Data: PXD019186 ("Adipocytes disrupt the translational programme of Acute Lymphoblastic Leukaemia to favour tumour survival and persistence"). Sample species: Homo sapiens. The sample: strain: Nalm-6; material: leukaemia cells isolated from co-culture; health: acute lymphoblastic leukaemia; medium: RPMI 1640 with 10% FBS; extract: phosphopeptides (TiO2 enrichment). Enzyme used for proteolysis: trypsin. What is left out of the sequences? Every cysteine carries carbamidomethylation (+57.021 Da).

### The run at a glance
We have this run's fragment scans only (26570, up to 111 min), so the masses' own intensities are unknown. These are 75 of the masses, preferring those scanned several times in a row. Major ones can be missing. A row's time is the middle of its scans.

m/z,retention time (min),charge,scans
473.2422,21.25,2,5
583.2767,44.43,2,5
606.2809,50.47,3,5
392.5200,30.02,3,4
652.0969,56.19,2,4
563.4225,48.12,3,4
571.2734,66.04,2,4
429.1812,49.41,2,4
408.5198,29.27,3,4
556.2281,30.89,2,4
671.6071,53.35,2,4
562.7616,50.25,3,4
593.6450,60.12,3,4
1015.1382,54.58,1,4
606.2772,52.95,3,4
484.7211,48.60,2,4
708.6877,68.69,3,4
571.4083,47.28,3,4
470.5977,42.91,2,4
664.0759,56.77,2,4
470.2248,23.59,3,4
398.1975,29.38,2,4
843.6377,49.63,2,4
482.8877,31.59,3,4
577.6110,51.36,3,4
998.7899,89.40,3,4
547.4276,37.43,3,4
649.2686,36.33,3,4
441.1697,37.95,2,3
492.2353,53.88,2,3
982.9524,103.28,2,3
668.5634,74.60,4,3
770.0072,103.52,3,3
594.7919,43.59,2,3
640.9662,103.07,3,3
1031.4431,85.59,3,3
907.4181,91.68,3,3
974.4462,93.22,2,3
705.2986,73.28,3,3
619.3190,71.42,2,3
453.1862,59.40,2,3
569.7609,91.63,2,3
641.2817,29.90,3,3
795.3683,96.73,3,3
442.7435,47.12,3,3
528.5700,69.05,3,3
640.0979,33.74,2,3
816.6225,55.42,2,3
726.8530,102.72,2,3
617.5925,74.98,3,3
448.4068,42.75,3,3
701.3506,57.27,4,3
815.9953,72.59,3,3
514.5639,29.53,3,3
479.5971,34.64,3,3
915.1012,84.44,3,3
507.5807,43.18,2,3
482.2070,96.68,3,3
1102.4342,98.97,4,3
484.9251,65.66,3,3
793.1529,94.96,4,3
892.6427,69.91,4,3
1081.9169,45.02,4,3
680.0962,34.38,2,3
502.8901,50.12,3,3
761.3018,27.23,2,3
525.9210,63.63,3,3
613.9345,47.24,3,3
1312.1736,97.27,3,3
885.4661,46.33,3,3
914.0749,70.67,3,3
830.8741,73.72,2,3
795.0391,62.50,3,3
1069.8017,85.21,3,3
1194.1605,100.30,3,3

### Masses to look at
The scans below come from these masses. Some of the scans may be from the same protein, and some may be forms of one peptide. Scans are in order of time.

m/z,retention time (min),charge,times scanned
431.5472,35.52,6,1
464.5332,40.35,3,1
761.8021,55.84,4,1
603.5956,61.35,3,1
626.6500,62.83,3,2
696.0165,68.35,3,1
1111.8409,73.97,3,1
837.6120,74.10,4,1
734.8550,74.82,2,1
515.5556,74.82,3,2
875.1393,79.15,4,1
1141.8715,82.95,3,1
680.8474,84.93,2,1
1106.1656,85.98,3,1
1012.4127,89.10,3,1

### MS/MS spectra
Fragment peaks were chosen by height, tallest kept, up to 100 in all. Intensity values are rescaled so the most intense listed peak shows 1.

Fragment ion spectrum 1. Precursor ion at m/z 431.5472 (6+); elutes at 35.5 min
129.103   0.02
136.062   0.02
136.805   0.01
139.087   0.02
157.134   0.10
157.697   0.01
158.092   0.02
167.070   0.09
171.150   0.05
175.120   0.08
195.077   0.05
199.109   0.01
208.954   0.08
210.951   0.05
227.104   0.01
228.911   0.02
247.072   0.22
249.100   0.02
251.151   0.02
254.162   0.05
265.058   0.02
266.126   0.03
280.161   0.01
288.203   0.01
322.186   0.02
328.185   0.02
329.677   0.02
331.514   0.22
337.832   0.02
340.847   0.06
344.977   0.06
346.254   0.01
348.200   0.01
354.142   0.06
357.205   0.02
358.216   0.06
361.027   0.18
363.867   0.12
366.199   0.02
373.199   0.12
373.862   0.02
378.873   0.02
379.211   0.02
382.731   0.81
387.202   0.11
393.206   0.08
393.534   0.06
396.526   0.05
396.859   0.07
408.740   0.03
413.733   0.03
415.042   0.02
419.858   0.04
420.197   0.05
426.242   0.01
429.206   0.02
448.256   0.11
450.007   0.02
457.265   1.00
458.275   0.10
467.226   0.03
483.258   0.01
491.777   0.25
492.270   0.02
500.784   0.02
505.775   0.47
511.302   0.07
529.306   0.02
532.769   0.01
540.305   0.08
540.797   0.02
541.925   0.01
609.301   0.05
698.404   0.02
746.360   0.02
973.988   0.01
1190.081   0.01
Peak identities: no assignments
Leading candidate: unassigned

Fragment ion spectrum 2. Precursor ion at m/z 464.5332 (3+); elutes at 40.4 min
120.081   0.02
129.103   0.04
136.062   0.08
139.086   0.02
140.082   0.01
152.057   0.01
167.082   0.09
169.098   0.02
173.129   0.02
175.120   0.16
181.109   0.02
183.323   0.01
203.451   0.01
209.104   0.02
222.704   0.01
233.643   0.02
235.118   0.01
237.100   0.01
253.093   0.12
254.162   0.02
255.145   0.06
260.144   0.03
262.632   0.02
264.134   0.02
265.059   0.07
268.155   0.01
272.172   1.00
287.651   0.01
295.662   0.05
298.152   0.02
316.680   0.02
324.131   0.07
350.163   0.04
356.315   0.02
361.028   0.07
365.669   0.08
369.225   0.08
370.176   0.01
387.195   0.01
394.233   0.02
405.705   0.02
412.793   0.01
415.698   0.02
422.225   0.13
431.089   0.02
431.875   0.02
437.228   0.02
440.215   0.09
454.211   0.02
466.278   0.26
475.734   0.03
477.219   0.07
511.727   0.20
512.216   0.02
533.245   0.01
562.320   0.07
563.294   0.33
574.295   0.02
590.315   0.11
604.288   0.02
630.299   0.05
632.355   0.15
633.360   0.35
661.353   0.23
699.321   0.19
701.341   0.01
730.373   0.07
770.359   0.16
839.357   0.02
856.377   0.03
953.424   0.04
Peak identities:
120.081	imm F
167.082	b2-H3PO4
175.120	y1
181.109	int AH-CO
209.104	int AH
253.093	int HD
254.162	y2-H2O
255.145	y2-NH3
262.632	y4++
265.059	b2
272.172	y2
298.152	y5++
324.131	int DAH
350.163	b6-H3PO4++
370.176	y3-NH3
387.195	y3
431.875	p-H3PO4+++
437.228	b4-H3PO4
454.211	b8-H3PO4++
511.727	b9-H3PO4++
533.245	int NRFD
604.288	y10-NH3++
630.299	int PNRFD
699.321	b6-H3PO4
701.341	int PNRFDA
770.359	b7-H3PO4
Leading candidate: S(+79.97)PNRFDAHDPR (99%)

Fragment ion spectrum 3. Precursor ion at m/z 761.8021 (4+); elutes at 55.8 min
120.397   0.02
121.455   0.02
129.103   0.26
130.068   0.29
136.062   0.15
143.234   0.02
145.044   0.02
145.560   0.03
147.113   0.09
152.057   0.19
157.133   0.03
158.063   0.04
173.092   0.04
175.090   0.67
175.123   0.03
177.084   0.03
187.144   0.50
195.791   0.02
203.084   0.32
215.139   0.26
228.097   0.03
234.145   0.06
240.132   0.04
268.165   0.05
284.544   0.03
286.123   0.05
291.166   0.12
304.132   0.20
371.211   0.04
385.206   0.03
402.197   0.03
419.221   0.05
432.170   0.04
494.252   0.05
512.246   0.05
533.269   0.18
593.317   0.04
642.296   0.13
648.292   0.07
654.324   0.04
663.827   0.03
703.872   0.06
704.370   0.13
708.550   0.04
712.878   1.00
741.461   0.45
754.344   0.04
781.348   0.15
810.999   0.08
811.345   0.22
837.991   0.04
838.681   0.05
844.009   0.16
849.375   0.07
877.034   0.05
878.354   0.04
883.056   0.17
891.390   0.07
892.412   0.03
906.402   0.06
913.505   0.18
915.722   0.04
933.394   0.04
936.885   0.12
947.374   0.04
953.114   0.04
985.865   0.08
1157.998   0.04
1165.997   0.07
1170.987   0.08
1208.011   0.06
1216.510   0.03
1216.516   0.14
Peak identities:
129.103	y1-H2O
147.113	y1
175.090	a2
203.084	b2
234.145	y2
286.123	b3-H2O
291.166	y3
304.132	b3
402.197	y4-NH3
419.221	y4
533.269	y5
648.292	y6
837.991	b22+++
878.354	y8
947.374	y9-H3PO4
985.865	y17-H3PO4++
Leading candidate: MATLTSGGEKPNKDLES(+79.97)CS(+79.97)DDDNQGSK (55%) / MATLTS(+79.97)GGEKPNKDLESCS(+79.97)DDDNQGSK (10%) / MATLT(+79.97)SGGEKPNKDLESCS(+79.97)DDDNQGSK (10%) / MATLTS(+79.97)GGEKPNKDLES(+79.97)CSDDDNQGSK (5%)
Localization is not certain.

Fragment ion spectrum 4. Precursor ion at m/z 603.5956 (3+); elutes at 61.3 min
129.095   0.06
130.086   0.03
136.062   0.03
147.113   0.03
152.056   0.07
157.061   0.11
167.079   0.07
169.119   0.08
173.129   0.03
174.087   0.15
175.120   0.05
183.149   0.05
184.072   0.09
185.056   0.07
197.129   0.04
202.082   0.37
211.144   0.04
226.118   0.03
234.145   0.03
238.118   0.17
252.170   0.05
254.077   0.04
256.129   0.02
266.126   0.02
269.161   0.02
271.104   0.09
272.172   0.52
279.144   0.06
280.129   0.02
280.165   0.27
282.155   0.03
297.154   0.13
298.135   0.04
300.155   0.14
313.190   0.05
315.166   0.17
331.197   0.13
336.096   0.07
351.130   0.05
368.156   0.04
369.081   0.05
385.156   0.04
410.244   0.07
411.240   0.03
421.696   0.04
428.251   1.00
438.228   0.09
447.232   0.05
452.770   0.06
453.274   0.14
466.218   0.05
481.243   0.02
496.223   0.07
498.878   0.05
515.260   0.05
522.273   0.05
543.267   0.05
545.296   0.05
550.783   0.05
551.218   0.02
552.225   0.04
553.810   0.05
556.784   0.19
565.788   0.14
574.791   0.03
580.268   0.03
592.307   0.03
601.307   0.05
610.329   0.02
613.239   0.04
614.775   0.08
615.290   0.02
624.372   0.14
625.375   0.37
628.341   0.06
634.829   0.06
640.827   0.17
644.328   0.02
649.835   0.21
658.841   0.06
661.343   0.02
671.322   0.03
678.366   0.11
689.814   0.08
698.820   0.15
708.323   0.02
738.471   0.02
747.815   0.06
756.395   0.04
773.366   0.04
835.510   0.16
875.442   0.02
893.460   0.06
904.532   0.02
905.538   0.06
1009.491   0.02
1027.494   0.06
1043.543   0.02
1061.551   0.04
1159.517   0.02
Peak identities:
174.087	a2
175.120	y1
184.072	b2-H2O
185.056	b2-NH3
202.082	b2
272.172	y2
297.154	b3-H2O
298.135	b3-NH3
315.166	b3
336.096	int PAS(+79.97)
447.232	y8-H3PO4++
496.223	y8++
498.878	y13+++
515.260	y5-H3PO4
580.268	y10++
613.239	y5
614.775	y11-H3PO4++
628.341	y6-H3PO4
698.820	y13-H3PO4++
747.815	y13++
756.395	y7-H3PO4
893.460	y8-H3PO4
1061.551	y10-H3PO4
1159.517	y10
Leading candidate: NSLPAS(+79.97)PAHQLSSS(+79.97)PR (70%) / NSLPAS(+79.97)PAHQLS(+79.97)SSPR (15%) / NSLPAS(+79.97)PAHQLSS(+79.97)SPR (10%)
Localization is not certain.

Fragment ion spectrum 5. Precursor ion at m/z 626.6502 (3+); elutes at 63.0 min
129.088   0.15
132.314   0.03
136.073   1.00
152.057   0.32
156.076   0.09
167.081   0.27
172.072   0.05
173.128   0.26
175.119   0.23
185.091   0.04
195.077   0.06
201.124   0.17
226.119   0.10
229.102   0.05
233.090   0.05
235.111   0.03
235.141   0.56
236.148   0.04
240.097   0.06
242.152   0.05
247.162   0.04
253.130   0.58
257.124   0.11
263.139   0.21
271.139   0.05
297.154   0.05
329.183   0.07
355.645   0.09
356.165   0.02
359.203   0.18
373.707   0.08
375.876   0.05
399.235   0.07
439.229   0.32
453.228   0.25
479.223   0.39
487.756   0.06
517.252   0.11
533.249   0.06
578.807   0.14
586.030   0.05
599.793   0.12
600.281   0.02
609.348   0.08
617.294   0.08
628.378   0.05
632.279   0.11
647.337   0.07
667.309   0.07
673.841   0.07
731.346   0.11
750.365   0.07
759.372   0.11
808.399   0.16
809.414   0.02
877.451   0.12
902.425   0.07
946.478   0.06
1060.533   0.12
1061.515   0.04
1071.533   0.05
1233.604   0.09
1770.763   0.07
Peak identities: no assignments
Leading candidate: not identified

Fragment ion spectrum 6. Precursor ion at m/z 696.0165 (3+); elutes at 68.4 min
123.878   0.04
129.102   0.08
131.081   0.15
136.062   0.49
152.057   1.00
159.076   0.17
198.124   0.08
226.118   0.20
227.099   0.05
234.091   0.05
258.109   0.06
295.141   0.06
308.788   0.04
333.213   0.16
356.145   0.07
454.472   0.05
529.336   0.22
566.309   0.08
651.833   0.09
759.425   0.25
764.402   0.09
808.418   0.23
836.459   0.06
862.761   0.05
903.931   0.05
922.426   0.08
Peak identities:
129.102	y1-H2O
131.081	a2
159.076	b2
333.213	y3
529.336	y5
566.309	int PAFHL
759.425	y14-H3PO4++
808.418	y14++
922.426	y8
Leading candidate: SASPQPAFHLKPDT(+79.97)PVSVK (90%)

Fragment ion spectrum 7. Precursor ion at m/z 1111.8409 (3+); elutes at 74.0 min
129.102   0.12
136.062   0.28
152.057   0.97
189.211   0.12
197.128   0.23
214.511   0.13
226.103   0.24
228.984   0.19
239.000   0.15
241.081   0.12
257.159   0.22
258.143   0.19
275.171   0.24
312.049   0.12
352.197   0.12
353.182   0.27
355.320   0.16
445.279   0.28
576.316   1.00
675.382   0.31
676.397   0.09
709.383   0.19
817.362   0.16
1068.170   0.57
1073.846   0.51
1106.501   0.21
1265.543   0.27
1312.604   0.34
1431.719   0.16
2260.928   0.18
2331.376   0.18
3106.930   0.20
Peak identities:
129.102	y1-H2O
257.159	y2-H2O
258.143	y2-NH3
275.171	y2
352.197	b3-H2O
353.182	b3-NH3
445.279	y4
576.316	y5
675.382	y6
709.383	b6-NH3
1431.719	y13
Leading candidate: QLQDKLNES(+79.97)DEQHQENEGTNQLVMGIQK (45%) / QLQDKLNESDEQHQENEGT(+79.97)NQLVMGIQK (15%)
Localization is not certain.

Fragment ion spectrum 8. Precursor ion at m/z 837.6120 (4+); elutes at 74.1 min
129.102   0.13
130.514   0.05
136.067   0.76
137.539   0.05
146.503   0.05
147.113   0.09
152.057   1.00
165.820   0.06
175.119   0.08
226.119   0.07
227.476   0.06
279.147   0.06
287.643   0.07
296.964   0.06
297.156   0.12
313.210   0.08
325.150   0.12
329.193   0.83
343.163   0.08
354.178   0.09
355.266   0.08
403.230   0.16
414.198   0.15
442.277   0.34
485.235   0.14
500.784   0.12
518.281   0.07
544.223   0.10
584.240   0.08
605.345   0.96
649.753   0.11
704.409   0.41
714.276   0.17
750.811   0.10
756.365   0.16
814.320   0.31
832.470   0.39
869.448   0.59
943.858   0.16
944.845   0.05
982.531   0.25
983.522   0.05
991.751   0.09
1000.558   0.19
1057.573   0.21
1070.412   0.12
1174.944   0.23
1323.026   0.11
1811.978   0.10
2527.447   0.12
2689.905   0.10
Peak identities:
175.119	y1
226.119	int GPA
297.156	int PAQ
313.210	b2
329.193	y3
343.163	b5-H3PO4++
354.178	int GPAQ
442.277	y4
500.784	y9++
584.240	b9++
605.345	y5
649.753	b10++
704.409	y6
714.276	b11++
814.320	b13++
832.470	y7
943.858	b16++
983.522	y9-NH3
1000.558	y9
1057.573	y10
1070.412	b8
Leading candidate: RRT(+79.97)CETGEPMEAESGDTSSEGPAQVYLPGR (75%) / RRTCET(+79.97)GEPMEAESGDTSSEGPAQVYLPGR (25%)
Localization is not certain.

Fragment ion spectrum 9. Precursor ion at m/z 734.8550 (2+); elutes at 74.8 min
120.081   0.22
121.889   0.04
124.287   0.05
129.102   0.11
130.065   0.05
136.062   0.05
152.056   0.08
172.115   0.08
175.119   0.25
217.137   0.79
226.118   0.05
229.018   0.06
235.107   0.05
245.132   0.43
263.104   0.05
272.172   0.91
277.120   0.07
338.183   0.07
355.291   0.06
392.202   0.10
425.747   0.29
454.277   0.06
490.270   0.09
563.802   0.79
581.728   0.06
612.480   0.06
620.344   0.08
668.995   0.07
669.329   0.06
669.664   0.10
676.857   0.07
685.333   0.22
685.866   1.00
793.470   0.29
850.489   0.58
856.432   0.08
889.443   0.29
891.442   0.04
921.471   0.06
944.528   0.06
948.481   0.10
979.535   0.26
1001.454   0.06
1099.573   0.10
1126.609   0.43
Peak identities:
120.081	imm F
175.119	y1
217.137	a2
245.132	b2
272.172	y2
277.120	int FE
392.202	b3
425.747	y8-H3PO4++
454.277	y4-H3PO4
490.270	y9-H3PO4++
563.802	y10-H3PO4++
620.344	y11-H3PO4++
669.329	y11++
685.866	p-H3PO4++
793.470	y7-H3PO4
850.489	y8-H3PO4
891.442	y7
948.481	y8
979.535	y9-H3PO4
1099.573	b10-H3PO4
1126.609	y10-H3PO4
Leading candidate: MIFEGPNKLS(+79.97)PR (99%)

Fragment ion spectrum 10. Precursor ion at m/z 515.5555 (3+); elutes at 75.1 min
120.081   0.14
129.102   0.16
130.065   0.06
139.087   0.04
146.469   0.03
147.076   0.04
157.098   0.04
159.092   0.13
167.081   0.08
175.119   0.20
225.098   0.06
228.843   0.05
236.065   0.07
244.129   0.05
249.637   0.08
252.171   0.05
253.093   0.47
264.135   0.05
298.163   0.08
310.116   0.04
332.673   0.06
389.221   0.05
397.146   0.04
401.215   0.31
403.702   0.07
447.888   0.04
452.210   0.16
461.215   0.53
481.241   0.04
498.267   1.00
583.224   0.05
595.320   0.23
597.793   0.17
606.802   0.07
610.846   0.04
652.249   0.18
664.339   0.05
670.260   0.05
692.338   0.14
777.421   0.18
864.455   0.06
Peak identities:
159.092	imm W
175.119	y1
225.098	a2
249.637	y4++
253.093	b2
298.163	y5++
310.116	b3
332.673	y6-H3PO4++
397.146	b4
401.215	y3
481.241	y4-NH3
498.267	y4
583.224	b5
595.320	y5
597.793	y11-H3PO4++
652.249	b6-H2O
664.339	y6-H3PO4
670.260	b6
777.421	y7-H3PO4
864.455	y8-H3PO4
Leading candidate: DHGSWSLS(+79.97)PPPER (99%)

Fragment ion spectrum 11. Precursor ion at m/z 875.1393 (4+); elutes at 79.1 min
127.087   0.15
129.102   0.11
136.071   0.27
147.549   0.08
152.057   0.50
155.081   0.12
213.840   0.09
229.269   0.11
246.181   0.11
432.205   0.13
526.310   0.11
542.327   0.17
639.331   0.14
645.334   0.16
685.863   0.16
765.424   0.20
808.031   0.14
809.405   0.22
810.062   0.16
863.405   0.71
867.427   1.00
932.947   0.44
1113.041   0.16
Peak identities:
127.087	int PG-CO
129.102	y1-H2O
155.081	int PG
246.181	y2
432.205	y8++
542.327	y5
645.334	b12++
685.863	b13-H2O++
765.424	y8-H3PO4
863.405	y8
867.427	b16++
932.947	b17++
Leading candidate: SRPEAVSHPLNTVTEDMYTNGS(+79.97)PAPGS(+79.97)PAQVK (55%)

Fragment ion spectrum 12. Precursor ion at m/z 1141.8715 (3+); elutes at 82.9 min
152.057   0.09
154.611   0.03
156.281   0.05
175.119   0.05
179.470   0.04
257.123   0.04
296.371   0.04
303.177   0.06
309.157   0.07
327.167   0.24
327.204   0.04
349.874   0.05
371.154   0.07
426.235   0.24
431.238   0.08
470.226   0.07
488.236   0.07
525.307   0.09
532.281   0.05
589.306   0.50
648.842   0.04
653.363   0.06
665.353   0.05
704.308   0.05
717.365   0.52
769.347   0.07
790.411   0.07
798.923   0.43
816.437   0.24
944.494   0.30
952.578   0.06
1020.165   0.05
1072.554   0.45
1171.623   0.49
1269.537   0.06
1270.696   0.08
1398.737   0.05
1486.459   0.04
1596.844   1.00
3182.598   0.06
Peak identities:
175.119	y1
257.123	int QQ
303.177	y2
309.157	int PTQ-H2O
327.167	int PTQ
327.204	int QVV
371.154	b4-H2O
426.235	int VPTQ
431.238	y3
470.226	b5-H2O
488.236	b5
525.307	int PTQVV
532.281	y4
589.306	y5
653.363	int PTQVVQ
704.308	b7
717.365	y6
790.411	y14-NH3++
798.923	y14++
816.437	y7
944.494	y8
1072.554	y9
1171.623	y10
1270.696	y11
1398.737	y12
1596.844	y14
Leading candidate: ASETVSEAS(+79.97)PGSTASQTGVPTQVVQQVQGTQQR (70%)

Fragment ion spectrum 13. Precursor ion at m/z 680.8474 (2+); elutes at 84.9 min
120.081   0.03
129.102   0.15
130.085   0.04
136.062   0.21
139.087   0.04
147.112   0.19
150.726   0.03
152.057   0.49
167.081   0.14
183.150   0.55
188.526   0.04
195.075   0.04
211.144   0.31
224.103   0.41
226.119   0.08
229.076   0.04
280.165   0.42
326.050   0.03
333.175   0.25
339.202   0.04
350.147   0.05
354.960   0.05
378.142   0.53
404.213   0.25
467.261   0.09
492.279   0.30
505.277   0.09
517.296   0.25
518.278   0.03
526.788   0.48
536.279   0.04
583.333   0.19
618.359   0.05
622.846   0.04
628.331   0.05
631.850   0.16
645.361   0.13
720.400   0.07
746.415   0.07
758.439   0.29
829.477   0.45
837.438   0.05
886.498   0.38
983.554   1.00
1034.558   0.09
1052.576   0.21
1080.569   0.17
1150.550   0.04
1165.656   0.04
Peak identities:
129.102	y1-H2O
130.085	y1-NH3
147.112	y1
183.150	a2
211.144	b2
226.119	int PGA
280.165	b3-H3PO4
333.175	y3
339.202	int PGAL
350.147	a3
378.142	b3
404.213	y4
467.261	int PGALQ
492.279	y10++
505.277	b6-H3PO4
517.296	y5
526.788	y11-H3PO4++
583.333	y12-H3PO4++
618.359	b7-H3PO4
628.331	y6-NH3
645.361	y6
746.415	b8-H3PO4
758.439	y7
829.477	y8
886.498	y9
983.554	y10
1052.576	y11-H3PO4
1150.550	y11
1165.656	y12-H3PO4
Leading candidate: PLS(+79.97)PGALQLAGEK (99%)

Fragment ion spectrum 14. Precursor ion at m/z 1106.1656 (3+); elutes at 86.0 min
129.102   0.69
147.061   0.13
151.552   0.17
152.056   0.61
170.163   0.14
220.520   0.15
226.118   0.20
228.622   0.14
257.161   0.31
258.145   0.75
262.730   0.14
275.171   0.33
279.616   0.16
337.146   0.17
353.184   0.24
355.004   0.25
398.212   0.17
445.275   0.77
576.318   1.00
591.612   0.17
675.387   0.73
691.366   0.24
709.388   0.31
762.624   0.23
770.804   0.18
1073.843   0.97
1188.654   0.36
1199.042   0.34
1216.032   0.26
Peak identities:
129.102	y1-H2O
257.161	y2-H2O
258.145	y2-NH3
275.171	y2
353.184	b3
445.275	y4
576.318	y5
675.387	y6
709.388	b6
1188.654	y11
1216.032	b21-H3PO4++
Leading candidate: (-17.03)-QLQDKLNES(+79.97)DEQHQENEGTNQLVMGIQK (85%) / (-17.03)-QLQDKLNESDEQHQENEGT(+79.97)NQLVMGIQK (5%)
Localization is not certain.

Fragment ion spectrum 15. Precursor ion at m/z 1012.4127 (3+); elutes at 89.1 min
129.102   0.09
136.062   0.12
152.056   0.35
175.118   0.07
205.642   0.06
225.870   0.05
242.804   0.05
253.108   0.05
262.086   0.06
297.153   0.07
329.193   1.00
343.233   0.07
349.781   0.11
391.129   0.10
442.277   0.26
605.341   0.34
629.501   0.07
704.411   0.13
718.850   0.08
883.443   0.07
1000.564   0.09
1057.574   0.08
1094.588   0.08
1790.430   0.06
Peak identities:
175.118	y1
262.086	b2
297.153	int PAQ
329.193	y3
391.129	b3
442.277	y4
605.341	y5
704.411	y6
1000.564	y9
1057.574	y10
Leading candidate: TCETGEPMEAESGDTSS(+79.97)EGPAQVYLPGR (30%) / TCETGEPMEAESGDTS(+79.97)SEGPAQVYLPGR (20%) / TCETGEPMEAES(+79.97)GDTSSEGPAQVYLPGR (15%) / TCET(+79.97)GEPMEAESGDTSSEGPAQVYLPGR (15%)
Localization is not certain.

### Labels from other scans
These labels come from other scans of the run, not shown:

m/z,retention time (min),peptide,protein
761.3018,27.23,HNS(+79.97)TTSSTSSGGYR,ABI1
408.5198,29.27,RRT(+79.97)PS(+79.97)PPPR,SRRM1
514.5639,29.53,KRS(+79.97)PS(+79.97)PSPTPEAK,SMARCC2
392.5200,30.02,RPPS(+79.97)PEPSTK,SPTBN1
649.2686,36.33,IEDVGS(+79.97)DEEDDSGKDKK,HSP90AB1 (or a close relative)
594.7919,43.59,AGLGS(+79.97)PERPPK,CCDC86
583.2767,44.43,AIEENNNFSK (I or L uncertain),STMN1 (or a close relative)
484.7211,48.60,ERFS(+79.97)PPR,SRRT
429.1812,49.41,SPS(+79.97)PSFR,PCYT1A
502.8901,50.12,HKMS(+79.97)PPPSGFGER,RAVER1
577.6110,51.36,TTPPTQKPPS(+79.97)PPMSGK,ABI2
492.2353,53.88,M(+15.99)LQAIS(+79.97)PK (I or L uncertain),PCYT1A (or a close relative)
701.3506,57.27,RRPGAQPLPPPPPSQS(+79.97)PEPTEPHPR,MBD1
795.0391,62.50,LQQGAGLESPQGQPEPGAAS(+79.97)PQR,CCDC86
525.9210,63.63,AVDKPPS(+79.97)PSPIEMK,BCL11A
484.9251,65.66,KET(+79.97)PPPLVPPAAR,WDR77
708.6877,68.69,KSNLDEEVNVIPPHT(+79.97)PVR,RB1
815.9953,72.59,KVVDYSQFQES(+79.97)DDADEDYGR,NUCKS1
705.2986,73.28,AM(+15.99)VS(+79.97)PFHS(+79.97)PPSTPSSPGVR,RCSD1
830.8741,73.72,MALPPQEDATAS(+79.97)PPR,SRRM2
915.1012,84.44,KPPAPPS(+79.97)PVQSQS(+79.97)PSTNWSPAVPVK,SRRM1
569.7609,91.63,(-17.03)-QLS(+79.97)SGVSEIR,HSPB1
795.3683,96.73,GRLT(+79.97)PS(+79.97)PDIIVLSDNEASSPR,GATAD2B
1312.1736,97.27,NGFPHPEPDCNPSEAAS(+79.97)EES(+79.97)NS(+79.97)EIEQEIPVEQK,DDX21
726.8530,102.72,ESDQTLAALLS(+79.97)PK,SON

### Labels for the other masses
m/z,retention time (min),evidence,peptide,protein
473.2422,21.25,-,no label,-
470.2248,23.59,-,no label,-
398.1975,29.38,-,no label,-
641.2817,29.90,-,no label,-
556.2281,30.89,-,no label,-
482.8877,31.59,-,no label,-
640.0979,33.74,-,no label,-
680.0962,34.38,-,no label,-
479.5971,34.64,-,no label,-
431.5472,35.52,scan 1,no label,-
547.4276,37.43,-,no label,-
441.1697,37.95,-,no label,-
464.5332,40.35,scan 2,S(+79.97)PNRFDAHDPR,SPEN
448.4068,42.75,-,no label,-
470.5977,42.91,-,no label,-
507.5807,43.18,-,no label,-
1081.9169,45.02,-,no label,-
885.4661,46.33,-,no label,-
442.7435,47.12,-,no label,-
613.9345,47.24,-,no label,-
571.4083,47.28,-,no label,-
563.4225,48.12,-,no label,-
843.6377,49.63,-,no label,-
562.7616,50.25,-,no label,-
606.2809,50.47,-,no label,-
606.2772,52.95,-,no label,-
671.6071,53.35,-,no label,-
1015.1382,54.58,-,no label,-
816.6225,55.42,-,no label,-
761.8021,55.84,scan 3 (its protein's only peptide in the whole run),MATLTSGGEKPNKDLES(+79.97)CS(+79.97)DDDNQGSK (site uncertain),GPATCH4 (rests on one peptide)
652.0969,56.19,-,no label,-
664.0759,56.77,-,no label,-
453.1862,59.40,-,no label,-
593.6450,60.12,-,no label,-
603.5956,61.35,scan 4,NSLPAS(+79.97)PAHQLSSS(+79.97)PR (site uncertain),DOT1L
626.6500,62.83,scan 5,no label,-
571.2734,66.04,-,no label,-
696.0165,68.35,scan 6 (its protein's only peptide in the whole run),SASPQPAFHLKPDT(+79.97)PVSVK,PCDH9 (rests on one peptide)
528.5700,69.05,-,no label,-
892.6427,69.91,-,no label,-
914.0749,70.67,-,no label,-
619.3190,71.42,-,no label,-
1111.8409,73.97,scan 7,QLQDKLNES(+79.97)DEQHQENEGTNQLVMGIQK (only a guess),"TAF7, if the peptide is right"
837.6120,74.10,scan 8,RRT(+79.97)CETGEPMEAESGDTSSEGPAQVYLPGR (site uncertain),GRWD1
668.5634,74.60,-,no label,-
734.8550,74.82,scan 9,MIFEGPNKLS(+79.97)PR,PCF11
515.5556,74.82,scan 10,DHGSWSLS(+79.97)PPPER,STK11IP
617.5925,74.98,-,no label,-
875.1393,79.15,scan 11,SRPEAVSHPLNTVTEDMYTNGS(+79.97)PAPGS(+79.97)PAQVK (uncertain),"MPP1, if the peptide is right"
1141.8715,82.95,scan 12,ASETVSEAS(+79.97)PGSTASQTGVPTQVVQQVQGTQQR (uncertain),"RFX1, if the peptide is right"
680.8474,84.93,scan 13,PLS(+79.97)PGALQLAGEK,DOT1L
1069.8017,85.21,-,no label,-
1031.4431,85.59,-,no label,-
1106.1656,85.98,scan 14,(-17.03)-QLQDKLNES(+79.97)DEQHQENEGTNQLVMGIQK (site uncertain),TAF7
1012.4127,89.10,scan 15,TCETGEPMEAESGDTSS(+79.97)EGPAQVYLPGR (only a guess),"GRWD1, if the peptide is right"
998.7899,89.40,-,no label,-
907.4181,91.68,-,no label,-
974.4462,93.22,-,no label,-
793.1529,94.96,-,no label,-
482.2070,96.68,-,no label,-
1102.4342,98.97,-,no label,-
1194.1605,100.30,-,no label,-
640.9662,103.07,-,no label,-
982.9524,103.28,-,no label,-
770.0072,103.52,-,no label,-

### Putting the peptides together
- Scans 4 and 13: 2 peptides of Histone-lysine N-methyltransferase, H3 lysine-79 specific (DOT1L, Q8TEK3). These scans cover residues 832-844 and 996-1011 of its 1537 residues.